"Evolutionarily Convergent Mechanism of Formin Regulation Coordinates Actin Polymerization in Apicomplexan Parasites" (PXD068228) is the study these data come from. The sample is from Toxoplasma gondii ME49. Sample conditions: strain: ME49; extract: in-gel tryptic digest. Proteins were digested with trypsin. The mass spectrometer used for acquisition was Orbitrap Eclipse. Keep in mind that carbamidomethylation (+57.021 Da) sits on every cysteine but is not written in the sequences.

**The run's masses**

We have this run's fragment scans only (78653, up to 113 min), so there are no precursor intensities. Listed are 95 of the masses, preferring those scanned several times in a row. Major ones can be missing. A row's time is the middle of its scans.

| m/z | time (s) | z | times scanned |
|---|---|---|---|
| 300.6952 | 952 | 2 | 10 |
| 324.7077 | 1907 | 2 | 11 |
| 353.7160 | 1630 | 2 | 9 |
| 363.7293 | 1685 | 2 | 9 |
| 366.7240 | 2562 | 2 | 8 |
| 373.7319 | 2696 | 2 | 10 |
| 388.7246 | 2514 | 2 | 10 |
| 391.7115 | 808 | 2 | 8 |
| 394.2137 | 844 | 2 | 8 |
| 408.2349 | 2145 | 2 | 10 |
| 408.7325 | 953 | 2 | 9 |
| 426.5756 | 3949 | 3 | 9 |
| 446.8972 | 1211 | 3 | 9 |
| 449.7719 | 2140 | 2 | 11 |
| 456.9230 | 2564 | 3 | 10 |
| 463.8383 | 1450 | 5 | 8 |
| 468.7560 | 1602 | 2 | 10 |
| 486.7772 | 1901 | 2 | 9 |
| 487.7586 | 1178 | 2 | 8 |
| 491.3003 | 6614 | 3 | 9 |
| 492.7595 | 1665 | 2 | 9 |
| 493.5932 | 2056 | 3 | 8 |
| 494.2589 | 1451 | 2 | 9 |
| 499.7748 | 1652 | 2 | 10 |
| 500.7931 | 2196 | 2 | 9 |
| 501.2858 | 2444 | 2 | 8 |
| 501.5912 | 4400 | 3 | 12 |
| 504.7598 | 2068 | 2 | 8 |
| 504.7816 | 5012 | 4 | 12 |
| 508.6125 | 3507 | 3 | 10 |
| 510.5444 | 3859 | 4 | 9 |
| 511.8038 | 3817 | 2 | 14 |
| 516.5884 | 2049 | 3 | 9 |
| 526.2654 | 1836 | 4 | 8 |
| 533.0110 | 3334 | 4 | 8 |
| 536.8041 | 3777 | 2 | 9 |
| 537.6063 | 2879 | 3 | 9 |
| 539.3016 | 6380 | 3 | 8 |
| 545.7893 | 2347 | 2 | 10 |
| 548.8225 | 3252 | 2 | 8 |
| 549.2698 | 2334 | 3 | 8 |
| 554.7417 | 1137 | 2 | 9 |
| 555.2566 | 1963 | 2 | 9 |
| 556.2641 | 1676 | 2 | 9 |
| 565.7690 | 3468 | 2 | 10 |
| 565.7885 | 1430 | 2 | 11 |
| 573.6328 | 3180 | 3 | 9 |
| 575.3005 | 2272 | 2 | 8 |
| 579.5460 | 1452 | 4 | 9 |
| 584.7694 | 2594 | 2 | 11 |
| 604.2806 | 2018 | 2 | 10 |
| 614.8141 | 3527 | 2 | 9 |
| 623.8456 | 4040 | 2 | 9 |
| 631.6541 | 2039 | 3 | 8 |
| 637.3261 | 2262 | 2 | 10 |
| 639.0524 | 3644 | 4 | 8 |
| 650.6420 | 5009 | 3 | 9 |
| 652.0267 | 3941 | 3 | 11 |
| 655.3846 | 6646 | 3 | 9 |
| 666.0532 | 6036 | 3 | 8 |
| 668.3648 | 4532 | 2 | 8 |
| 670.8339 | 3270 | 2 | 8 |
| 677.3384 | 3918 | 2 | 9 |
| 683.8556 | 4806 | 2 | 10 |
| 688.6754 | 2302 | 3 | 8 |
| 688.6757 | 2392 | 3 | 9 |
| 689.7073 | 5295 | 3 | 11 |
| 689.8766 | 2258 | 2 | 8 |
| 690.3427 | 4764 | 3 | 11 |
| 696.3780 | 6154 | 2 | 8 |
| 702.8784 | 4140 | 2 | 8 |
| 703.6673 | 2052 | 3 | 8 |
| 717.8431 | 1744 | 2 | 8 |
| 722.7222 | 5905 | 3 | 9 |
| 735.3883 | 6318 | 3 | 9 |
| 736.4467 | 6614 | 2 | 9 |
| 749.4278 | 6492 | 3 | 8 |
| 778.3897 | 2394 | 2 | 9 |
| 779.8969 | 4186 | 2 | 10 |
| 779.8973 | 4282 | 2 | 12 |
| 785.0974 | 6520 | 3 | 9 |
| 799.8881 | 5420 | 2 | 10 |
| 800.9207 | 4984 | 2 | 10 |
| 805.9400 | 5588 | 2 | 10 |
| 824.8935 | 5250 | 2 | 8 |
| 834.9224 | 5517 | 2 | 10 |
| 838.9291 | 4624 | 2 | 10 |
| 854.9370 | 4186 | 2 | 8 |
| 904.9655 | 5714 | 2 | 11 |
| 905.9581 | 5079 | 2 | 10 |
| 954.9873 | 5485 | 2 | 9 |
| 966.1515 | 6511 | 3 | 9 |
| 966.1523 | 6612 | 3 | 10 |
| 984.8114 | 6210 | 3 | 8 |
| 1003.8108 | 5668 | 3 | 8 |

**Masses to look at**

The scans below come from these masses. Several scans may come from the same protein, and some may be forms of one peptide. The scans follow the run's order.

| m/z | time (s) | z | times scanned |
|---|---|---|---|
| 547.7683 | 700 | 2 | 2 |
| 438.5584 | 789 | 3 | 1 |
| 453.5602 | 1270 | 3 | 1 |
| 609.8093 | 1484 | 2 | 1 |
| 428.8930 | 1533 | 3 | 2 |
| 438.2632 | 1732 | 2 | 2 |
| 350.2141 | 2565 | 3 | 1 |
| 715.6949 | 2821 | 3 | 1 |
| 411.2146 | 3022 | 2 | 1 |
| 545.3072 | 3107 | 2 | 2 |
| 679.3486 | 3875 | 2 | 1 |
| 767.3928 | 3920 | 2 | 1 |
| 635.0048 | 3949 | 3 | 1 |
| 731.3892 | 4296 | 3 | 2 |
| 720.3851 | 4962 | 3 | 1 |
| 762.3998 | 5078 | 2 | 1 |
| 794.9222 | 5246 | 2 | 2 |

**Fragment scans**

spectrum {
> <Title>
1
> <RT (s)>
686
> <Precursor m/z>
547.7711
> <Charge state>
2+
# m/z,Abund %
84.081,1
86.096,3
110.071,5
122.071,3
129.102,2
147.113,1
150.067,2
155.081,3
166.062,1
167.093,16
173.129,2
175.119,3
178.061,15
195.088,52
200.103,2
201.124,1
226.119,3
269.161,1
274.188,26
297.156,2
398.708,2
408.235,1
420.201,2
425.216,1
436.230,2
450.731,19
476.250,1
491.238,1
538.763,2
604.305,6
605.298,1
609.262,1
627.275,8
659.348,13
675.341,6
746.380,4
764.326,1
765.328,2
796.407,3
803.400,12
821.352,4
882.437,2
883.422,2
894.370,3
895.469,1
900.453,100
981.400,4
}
What each peak is: y1 +R 175.119, y2 +V 274.188, y4 +SD 476.250, y6 +GA 604.305, y7 +A 675.341, y8 +A 746.380, y9 +G 803.400, y10 +P 900.453, y10++ 450.731, b2 +GH 195.088, b5 +PGA 420.201, b6 +A 491.238, b10 821.352, y10-H2O 882.437, y10-NH3 883.422, a2 167.093, precursor-H2O++ 538.763, int. PG 155.081, int. GAA 200.103, int. PGA 226.119, int. PGAA 297.156, int. PGAAGA 425.216, imm H 110.071
Best candidate: GHPGAAGASDVR
Conf.: 0.99

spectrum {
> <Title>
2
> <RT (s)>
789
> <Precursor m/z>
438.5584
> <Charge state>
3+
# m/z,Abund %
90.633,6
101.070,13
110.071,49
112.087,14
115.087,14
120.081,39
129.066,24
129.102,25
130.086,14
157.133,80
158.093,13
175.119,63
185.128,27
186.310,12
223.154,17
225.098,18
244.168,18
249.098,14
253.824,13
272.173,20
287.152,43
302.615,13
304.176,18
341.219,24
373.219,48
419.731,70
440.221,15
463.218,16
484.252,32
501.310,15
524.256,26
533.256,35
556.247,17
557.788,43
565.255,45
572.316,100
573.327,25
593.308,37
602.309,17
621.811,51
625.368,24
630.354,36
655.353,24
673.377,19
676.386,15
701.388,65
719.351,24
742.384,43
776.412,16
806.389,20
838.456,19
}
What each peak is: y1 +R 175.119, y3 +PT 373.219, y4 +K 501.310, y5 +E 630.354, y6 +A 701.388, y7 +H 838.456, y7++ 419.731, y8++ +E 484.252, y9++ +F 557.788, y10++ +A 593.308, y11++ +G 621.811, b2 +AG 129.066, y1-NH3 158.093, a2 101.070, imm H 110.071, imm R-NH3 112.087, imm F 120.081
Best candidate: AGAFEHAEKPTR
Conf.: 0.99

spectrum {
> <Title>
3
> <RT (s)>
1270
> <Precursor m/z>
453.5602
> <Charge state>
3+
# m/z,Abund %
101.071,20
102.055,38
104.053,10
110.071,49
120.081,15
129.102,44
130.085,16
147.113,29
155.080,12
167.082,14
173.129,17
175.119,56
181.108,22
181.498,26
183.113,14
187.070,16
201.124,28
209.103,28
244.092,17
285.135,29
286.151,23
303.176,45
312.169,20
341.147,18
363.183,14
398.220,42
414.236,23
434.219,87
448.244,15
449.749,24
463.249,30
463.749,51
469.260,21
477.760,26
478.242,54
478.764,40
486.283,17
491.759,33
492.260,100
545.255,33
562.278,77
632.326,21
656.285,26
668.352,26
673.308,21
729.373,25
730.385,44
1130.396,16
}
What each peak is: y1 +R 175.119, y2 +Q 303.176, y3 +M 434.219, y4 +Q 562.278, b3 +LFH 398.220, b4 +A 469.260, b6 +QA 668.352, y2-NH3 286.151, y3-NH3++ 209.103, y4-NH3 545.255, y5-H2O 673.308, imm Q 101.071, imm E 102.055, imm M 104.053, imm H 110.071, imm F 120.081
Best candidate: LFHAQAEQMQR
Conf.: 0.99

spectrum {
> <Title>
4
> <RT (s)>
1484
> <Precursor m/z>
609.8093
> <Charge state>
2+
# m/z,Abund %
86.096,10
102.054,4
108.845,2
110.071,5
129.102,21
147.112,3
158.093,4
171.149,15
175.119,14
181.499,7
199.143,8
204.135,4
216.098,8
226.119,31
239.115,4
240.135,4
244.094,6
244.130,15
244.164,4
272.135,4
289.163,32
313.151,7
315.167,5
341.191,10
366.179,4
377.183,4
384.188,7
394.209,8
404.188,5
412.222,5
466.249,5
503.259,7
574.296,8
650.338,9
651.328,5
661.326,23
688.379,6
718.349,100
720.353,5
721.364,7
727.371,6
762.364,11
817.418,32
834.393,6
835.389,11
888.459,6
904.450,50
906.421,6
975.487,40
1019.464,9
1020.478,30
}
What each peak is: y1 +R 175.119, y2 +N 289.163, y3 +D 404.188, y4 +V 503.259, y5 +A 574.296, y6 +S 661.326, y7 +G 718.349, y8 +V 817.418, y9 +S 904.450, y10 +A 975.487, b3 +GSV 244.130, b4 +A 315.167, y1-NH3 158.093, y2-NH3 272.135, b3-H2O 226.119, b5-H2O 384.188, int. GSA 216.098
Best candidate: GSVASVGSAVDNR
Conf.: 0.99

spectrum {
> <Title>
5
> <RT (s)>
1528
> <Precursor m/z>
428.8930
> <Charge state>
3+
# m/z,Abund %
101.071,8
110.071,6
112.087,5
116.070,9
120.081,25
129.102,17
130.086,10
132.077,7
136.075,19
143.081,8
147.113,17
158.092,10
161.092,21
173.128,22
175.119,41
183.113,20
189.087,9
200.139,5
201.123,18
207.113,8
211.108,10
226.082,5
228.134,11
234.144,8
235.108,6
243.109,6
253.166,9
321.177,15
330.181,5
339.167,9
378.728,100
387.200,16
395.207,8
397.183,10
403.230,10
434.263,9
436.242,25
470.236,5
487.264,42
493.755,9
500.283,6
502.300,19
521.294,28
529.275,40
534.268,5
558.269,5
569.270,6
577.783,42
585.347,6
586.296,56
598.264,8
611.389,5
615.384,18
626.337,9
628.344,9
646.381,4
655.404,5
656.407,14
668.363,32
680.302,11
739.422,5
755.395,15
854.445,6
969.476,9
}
What each peak is: y1 +R 175.119, y4 +PSQ 487.264, y6++ +LR 378.728, y7++ +D 436.242, y8++ +D 493.755, y9++ +A 529.275, y10++ +N 586.296, b2 +LN 228.134, y1-NH3 158.092, y4-NH3 470.236, y5-NH3 626.337, y6-NH3 739.422, y7-NH3 854.445, y8-NH3 969.476, y10-NH3++ 577.783, b2-NH3 211.108, a2 200.139, imm Q 101.071, imm R-NH3 112.087
Best candidate: LNADDLRPSQR
Conf.: 0.99
Apparently also in the isolation window: TSFSLSSK/2 at m/z 428.72, with y1 147.113, b2 189.087, y2 234.144, y3 321.177, y4 434.263, y5 521.294, y6 668.363, y7 755.395

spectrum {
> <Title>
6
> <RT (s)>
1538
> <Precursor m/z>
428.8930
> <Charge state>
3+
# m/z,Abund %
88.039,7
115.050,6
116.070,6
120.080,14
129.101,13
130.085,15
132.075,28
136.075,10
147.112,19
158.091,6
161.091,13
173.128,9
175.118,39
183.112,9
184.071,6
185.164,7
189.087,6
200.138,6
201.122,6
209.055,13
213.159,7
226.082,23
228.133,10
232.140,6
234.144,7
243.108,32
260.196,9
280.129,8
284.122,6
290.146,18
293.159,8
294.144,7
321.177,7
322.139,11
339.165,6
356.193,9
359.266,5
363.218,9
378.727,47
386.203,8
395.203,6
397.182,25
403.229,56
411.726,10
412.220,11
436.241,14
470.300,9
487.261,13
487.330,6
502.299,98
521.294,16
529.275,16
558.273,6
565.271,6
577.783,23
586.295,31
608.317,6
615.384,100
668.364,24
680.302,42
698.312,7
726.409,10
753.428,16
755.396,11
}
The same precursor as scan 5 and at about the same time. The peaks in common include scan 5's b2, y1, y4, y6++, y7++, y9++ and y10++.
What each peak is: y1 +R 175.118, y4 +PSQ 487.261, y6++ +LR 378.727, y7++ +D 436.241, y9++ +AD 529.275, y10++ +N 586.295, b2 +LN 228.133, y1-NH3 158.091, y10-NH3++ 577.783, a2 200.138, imm D 88.039
Best candidate: LNADDLRPSQR
Conf.: 0.99
Apparently also in the isolation window: TSFSLSSK/2 at m/z 428.72, with y1 147.112, b2 189.087, y2 234.144, y3 321.177, y5 521.294, y6 668.364, y7 755.396

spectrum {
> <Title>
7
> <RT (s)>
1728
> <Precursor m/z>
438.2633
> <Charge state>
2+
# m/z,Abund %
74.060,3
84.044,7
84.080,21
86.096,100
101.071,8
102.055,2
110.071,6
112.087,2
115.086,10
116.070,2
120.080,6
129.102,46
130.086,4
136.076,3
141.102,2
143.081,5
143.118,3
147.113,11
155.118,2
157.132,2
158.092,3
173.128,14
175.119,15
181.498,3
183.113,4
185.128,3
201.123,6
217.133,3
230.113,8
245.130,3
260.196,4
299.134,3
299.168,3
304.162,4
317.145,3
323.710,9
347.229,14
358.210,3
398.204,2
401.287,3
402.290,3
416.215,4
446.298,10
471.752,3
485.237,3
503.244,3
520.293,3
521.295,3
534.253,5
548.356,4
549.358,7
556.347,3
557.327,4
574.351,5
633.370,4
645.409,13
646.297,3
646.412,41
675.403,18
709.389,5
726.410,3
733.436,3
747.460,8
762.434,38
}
What each peak is: y1 +K 147.113, y2 +L 260.196, y3 +S 347.229, y4 +V 446.298, y5 +Q 574.351, y6 +T 675.403, y7 +S 762.434, b2 +IS 201.123, y1-H2O 129.102, y1-NH3 130.086, y5-H2O 556.347, y5-NH3 557.327, b2-H2O 183.113, a2 173.128, int. TQ 230.113, int. STQ-H2O 299.134, int. STQ 317.145, int. STQV 416.215, imm T 74.060, imm Q-NH3 84.044, imm K-NH3 84.080, imm L/I 86.096, imm Q 101.071
Best candidate: ISTQVSLK
Conf.: 0.99

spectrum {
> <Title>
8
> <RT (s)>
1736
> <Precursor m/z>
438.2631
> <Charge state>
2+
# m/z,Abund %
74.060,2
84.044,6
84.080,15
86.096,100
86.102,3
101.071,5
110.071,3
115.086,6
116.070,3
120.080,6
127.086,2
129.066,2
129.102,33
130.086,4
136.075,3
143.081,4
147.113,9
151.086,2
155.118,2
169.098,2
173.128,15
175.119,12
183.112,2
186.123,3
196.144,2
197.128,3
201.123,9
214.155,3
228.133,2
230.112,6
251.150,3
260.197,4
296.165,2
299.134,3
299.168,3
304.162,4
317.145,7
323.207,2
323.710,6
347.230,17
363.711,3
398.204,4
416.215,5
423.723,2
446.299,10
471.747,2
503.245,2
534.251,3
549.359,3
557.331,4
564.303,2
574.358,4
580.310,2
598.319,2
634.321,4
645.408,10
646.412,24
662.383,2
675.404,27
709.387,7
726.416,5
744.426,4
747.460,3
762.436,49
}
The same precursor as scan 7 and at about the same time. Shared peaks include scan 7's b2, y1, y2, y3, y4, y5, y6 and y7.
What each peak is: y1 +K 147.113, y2 +L 260.197, y3 +S 347.230, y4 +V 446.299, y5 +Q 574.358, y6 +T 675.404, y7 +S 762.436, b2 +IS 201.123, y1-H2O 129.102, y1-NH3 130.086, y5-NH3 557.331, y7-H2O 744.426, b2-H2O 183.112, b6-H2O 598.319, a2 173.128, int. QV 228.133, int. TQ 230.112, int. STQ-H2O 299.134, int. STQ 317.145, int. STQV 416.215, imm T 74.060, imm Q-NH3 84.044, imm K-NH3 84.080, imm L/I 86.096, imm Q 101.071
Best candidate: ISTQVSLK
Conf.: 0.99

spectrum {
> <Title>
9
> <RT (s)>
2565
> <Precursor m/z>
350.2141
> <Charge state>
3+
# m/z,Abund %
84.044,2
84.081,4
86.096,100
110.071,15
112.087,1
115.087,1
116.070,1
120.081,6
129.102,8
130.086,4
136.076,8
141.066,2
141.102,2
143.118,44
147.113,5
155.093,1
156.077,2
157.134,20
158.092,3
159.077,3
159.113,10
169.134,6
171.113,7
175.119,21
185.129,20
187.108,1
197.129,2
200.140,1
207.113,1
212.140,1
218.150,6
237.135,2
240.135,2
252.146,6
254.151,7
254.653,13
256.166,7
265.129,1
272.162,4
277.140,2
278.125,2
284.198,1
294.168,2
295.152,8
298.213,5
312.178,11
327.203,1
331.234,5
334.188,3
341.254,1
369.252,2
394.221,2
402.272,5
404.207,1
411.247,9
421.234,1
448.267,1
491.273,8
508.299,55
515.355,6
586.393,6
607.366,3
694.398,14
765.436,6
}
What each peak is: y1 +R 175.119, y2 +H 312.178, y3 +V 411.247, y4 +P 508.299, y4++ 254.653, y5 +V 607.366, y6 +S 694.398, y7 +A 765.436, b2 +GL 171.113, b3 +L 284.198, y1-NH3 158.092, y2-H2O 294.168, y2-NH3 295.152, y3-NH3 394.221, y4-NH3 491.273, a2 143.118, int. AS-H2O 141.066, int. AS 159.077, int. SV-CO 159.113, int. VP-CO 169.134, int. SV 187.108, int. VP 197.129, int. VH 237.135, int. LAS-H2O 254.151, int. LAS 272.162, int. PVH 334.188, imm L/I 86.096, imm H 110.071, imm R-NH3 112.087
Best candidate: GLLASVPVHR
Conf.: 0.99
Apparently also in the isolation window: LALALAK/2 at m/z 350.24, with y1 147.113, b2 185.129, y2 218.150, b3 298.213, y3 331.234, b4 369.252, y4 402.272, y5 515.355, y6 586.393

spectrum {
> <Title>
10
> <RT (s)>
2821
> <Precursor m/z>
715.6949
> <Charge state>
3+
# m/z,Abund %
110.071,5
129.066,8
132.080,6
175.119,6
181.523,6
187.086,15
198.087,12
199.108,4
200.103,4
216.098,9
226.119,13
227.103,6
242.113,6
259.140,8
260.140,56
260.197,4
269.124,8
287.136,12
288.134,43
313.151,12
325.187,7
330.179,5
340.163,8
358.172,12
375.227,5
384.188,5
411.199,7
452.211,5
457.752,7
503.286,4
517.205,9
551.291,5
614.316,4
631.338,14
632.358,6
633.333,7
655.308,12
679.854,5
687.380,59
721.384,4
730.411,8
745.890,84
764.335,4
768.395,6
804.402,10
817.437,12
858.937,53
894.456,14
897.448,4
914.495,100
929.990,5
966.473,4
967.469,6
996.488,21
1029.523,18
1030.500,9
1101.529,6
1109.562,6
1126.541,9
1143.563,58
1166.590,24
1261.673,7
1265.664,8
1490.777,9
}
What each peak is: y1 +R 175.119, y6 687.380, y9 +HGD 996.488, y10 +L 1109.562, y11 +G 1166.590, y12 +V 1265.664, y12++ 633.333, y14 +PQ 1490.777, y14++ 745.890, y16++ +PE 858.937, y17++ +A 894.456, b3 +ASG 216.098, b4 +A 287.136, b5 +A 358.172, b8 +APE 655.308, b3-H2O 198.087, b4-H2O 269.124, b5-H2O 340.163, b6-H2O 411.199, a4 259.140, a5 330.179, int. GA 129.066, int. PE-CO 199.108, int. GAA 200.103, int. PQ 226.119, int. PE 227.103, int. PQV 325.187, int. PEPQ 452.211, imm H 110.071
Best candidate: ASGAAAPEPQVGLHGDPSLSQR
Conf.: 0.99

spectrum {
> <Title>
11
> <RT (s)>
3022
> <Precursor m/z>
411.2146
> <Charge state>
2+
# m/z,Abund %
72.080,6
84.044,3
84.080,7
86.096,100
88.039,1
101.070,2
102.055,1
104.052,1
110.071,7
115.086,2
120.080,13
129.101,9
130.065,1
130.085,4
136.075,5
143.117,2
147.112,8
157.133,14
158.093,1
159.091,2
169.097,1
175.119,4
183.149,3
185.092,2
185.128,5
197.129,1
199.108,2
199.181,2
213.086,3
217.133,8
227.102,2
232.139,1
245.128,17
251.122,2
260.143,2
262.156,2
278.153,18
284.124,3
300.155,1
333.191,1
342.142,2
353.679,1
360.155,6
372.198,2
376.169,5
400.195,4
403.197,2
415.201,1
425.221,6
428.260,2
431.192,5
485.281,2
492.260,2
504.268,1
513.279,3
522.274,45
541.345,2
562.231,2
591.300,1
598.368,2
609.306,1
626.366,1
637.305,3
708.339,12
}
What each peak is: y1 +K 147.112, y2 +M 278.153, y3 +F 425.221, y4 +P 522.274, y5 +D 637.305, y6 +A 708.339, b2 +IA 185.128, b3 +D 300.155, y1-H2O 129.101, y1-NH3 130.085, y2-H2O 260.143, a2 157.133, int. DP-CO 185.092, int. DP 213.086, int. PF-CO 217.133, int. PF 245.128, int. ADP 284.124, int. DPF 360.155, int. PFM 376.169, int. ADPF 431.192, imm K-NH3 84.080, imm L/I 86.096, imm D 88.039, imm M 104.052, imm F 120.080
Best candidate: IADPFMK
Conf.: 0.99

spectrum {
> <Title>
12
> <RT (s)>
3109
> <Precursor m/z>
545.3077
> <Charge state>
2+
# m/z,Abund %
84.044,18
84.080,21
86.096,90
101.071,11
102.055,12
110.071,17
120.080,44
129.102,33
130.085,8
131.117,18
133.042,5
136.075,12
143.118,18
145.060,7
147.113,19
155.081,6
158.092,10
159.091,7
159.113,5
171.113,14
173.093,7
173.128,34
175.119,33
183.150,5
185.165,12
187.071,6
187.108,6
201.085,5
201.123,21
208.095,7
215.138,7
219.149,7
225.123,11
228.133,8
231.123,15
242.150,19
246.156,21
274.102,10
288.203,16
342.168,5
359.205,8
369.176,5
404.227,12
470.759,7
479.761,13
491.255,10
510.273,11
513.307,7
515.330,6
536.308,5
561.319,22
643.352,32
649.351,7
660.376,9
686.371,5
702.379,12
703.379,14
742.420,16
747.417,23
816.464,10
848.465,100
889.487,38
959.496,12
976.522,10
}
What each peak is: y1 +R 175.119, y2 +I 288.203, y4 +CL 561.319, y6 +SV 747.417, y7 +T 848.465, y8 +Q 976.522, b2 +LQ 242.150, y1-NH3 158.092, y5-NH3 643.352, y8-NH3 959.496, y8-H2O++ 479.761, b2-NH3 225.123, precursor-H2O++ 536.308, imm Q-NH3 84.044, imm L/I 86.096, imm Q 101.071, imm C(cam) 133.042
Best candidate: LQTSVCLIR
Conf.: 0.99

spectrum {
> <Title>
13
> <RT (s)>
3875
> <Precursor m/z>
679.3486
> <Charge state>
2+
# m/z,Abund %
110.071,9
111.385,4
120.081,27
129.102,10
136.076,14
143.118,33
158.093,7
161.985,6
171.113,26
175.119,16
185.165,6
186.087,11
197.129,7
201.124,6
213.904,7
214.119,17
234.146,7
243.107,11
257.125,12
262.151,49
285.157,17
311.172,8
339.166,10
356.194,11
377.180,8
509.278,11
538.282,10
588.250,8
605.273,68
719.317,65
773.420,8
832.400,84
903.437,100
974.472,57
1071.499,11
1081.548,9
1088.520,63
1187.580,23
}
What each peak is: y1 +R 175.119, y2 +S 262.151, y3 +D 377.180, y5 +PM 605.273, y6 +N 719.317, y7 +L 832.400, y8 +A 903.437, y9 +A 974.472, y10 +N 1088.520, y11 +V 1187.580, b2 +GI 171.113, y1-NH3 158.093, y5-NH3 588.250, y10-NH3 1071.499, b6-NH3 509.278, a2 143.118, int. NA 186.087, int. VN 214.119, int. NAA 257.125, int. VNA 285.157, int. VNAA 356.194
Best candidate: GIVNAALNPMDSR
Conf.: 0.99

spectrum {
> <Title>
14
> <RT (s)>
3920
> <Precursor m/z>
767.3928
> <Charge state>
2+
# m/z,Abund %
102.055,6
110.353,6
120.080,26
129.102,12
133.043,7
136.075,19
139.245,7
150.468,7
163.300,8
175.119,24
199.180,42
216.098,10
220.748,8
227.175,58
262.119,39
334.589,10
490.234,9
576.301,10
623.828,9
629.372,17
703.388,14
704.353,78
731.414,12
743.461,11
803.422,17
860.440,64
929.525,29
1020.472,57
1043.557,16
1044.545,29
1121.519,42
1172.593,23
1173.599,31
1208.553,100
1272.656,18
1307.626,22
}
What each peak is: y1 +R 175.119, y8 704.353, y9 +V 803.422, y10 +G 860.440, y11 +C 1020.472, y12 +T 1121.519, y13 +S 1208.553, y14 +V 1307.626, b2 +LL 227.175, a2 199.180, imm C(cam) 133.043
Best candidate: LLVSTCGVGAMAAGAR
Conf.: 0.90

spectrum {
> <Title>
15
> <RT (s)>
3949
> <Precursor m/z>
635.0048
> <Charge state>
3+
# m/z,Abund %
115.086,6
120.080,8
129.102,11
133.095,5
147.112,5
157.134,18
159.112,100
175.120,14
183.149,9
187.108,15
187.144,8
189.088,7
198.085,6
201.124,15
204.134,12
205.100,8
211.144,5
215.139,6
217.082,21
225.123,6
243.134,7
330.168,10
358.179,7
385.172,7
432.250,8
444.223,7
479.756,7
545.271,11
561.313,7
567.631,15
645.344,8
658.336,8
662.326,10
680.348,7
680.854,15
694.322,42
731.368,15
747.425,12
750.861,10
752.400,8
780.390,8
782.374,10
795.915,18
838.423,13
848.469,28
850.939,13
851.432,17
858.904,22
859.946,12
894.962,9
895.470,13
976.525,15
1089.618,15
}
Relative to scan 12, this peptide measures about 813.39 Da heavier. Recurring here: scan 12's y1, y4, y6, y7 and y8.
What each peak is: y1 +R 175.120, y4 +CLI 561.313, y6 +SV 747.425, y7 +T 848.469, y8 +Q 976.525, y9 +L 1089.618, y13++ 795.915, y14++ +Q 859.946, y8-H2O++ 479.756, y14-H2O++ 850.939, y14-NH3++ 851.432, a2 157.134
Best candidate: ALQDEEKLQTSVCLIR
Conf.: 0.99

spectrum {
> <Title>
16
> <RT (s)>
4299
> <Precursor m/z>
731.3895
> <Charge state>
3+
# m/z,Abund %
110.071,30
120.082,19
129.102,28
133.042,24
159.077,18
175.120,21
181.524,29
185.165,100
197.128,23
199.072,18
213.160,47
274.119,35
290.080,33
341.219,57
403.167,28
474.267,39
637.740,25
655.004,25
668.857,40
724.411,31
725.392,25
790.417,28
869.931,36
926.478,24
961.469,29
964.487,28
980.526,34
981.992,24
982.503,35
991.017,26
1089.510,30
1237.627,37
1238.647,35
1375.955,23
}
What each peak is: y4 474.267, y6 +HI 724.411, y8 +QQ 980.526, y10 +EQ 1237.627, y11++ +V 668.857, y12++ +L 725.392, y14++ +CE 869.931, y15++ +L 926.478, b2 +LV 213.160, b3 +Q 341.219, y1-H2O 129.102, y16-NH3++ 981.992, a2 185.165, int. LC 274.119, int. CE 290.080, int. LCE 403.167, imm H 110.071, imm C(cam) 133.042
Best candidate: LVQLCELVEQQQHIQAQK
Conf.: 0.99

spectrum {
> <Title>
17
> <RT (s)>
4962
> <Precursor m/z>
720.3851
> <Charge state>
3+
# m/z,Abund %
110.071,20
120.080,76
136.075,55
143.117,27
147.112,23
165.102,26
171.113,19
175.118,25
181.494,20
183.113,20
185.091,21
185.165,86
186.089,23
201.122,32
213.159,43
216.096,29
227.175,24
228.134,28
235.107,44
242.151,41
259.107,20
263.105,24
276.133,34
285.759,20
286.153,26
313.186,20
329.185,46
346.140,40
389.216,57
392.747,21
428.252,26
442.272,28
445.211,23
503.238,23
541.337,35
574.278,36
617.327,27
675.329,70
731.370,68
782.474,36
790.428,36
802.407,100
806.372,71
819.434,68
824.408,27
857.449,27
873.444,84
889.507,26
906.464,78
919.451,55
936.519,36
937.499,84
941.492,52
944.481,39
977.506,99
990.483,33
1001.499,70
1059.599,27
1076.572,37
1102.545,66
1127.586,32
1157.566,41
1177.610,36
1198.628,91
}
What each peak is: y1 +K 147.112, y3 +NQ 389.216, y5 +DL 617.327, y6 +N 731.370, y7 +A 802.407, y8 +A 873.444, y9 +A 944.481, y10 +G 1001.499, y11 +T 1102.545, b2 +VI 213.159, b4 +SQ 428.252, b5 +L 541.337, b7 +LQ 782.474, y16-H2O++ 857.449, a2 185.165, int. ISQ 329.185, imm F 120.080
Best candidate: VISQLLQFQTGAAANDLNQK
Conf.: 0.99

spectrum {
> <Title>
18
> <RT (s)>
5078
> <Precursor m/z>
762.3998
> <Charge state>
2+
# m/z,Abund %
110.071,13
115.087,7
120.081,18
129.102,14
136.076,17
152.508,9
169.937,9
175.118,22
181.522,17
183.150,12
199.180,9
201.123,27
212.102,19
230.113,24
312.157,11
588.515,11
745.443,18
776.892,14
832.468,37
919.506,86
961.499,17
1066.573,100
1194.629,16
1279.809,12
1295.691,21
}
What each peak is: y1 +R 175.118, y7 745.443, y8 +S 832.468, y9 +S 919.506, y10 +F 1066.573, y11 +Q 1194.629, y12 +T 1295.691, b3-H2O 312.157, a2 201.123, int. TQ-H2O 212.102, int. TQ 230.113, imm F 120.081
Best candidate: EVTQFSSALMGVVR
Conf.: 0.99

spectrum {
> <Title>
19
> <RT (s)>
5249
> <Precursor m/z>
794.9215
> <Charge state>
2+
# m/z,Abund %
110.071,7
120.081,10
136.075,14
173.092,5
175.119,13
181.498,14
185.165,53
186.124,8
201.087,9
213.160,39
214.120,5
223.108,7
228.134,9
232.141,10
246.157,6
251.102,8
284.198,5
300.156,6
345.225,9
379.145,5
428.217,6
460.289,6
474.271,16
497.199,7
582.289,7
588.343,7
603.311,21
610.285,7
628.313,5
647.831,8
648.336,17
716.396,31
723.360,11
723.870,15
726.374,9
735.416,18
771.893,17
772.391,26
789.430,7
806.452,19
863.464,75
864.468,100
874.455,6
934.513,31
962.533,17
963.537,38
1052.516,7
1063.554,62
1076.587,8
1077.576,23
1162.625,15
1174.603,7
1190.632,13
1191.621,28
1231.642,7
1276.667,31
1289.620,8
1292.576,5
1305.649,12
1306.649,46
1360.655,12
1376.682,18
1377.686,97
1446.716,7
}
What each peak is: y1 +R 175.119, y2 +G 232.141, y3 +L 345.225, y4 +E 474.271, y5 +E 603.311, y6 +L 716.396, y7 +F 863.464, y8 +V 962.533, y11 +DNN 1305.649, y12 +A 1376.682, b2 +VL 213.160, b3 +A 284.198, b7 726.374, b6-NH3 610.285, a2 185.165, int. LAD 300.156, imm F 120.081
Best candidate: VLADNNVFLEELGR
Conf.: 0.99

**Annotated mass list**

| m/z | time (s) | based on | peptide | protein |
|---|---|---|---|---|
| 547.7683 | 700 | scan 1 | GHPGAAGASDVR | WD domain, G-beta repeat-containing protein (S8GCI0) |
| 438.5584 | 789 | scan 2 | AGAFEHAEKPTR | WD domain, G-beta repeat-containing protein (S8GCI0) |
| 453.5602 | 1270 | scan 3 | LFHAQAEQMQR | WD domain, G-beta repeat-containing protein (S8GCI0) |
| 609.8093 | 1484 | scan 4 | GSVASVGSAVDNR | WD domain, G-beta repeat-containing protein (S8GCI0) |
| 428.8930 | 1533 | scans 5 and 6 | LNADDLRPSQR | Signal recognition particle 14 kDa protein (A0A125YZB6) |
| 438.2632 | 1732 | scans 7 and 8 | ISTQVSLK | Signal recognition particle 14 kDa protein (A0A125YZB6) |
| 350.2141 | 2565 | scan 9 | GLLASVPVHR | WD domain, G-beta repeat-containing protein (S8GCI0) |
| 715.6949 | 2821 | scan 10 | ASGAAAPEPQVGLHGDPSLSQR | WD domain, G-beta repeat-containing protein (S8GCI0) |
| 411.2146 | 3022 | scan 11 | IADPFMK | WD domain, G-beta repeat-containing protein (S8GCI0) |
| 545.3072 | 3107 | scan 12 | LQTSVCLIR | Signal recognition particle 14 kDa protein (A0A125YZB6) |
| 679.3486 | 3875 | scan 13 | GIVNAALNPMDSR | WD domain, G-beta repeat-containing protein (S8GCI0) |
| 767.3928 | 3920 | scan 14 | LLVSTCGVGAMAAGAR | WD domain, G-beta repeat-containing protein (S8GCI0) |
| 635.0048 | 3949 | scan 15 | ALQDEEKLQTSVCLIR | Signal recognition particle 14 kDa protein (A0A125YZB6) |
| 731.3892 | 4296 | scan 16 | LVQLCELVEQQQHIQAQK | WD domain, G-beta repeat-containing protein (S8GCI0) |
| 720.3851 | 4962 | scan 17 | VISQLLQFQTGAAANDLNQK | WD domain, G-beta repeat-containing protein (S8GCI0) |
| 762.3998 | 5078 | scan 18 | EVTQFSSALMGVVR | Signal recognition particle 14 kDa protein (A0A125YZB6) |
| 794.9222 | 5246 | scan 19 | VLADNNVFLEELGR | Signal recognition particle 14 kDa protein (A0A125YZB6) |

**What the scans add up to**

- Scans 1, 2, 3, 4, 9, 10, 11, 13, 14, 16 and 17: 11 peptides of WD domain, G-beta repeat-containing protein (TGME49_311400, S8GCI0). These scans cover residues 165-174, 329-341, 881-887, 982-993, 1050-1065, 1073-1084, 1094-1104, 1131-1152, 1164-1176, 1500-1519 and 1540-1557 of its 1585 residues.
- Scans 5, 6, 7, 8, 12, 15, 18 and 19: 6 peptides of Signal recognition particle 14 kDa protein (TGME49_256050, A0A125YZB6). These scans cover residues 2-15, 50-65 and 73-105 of its 172 residues.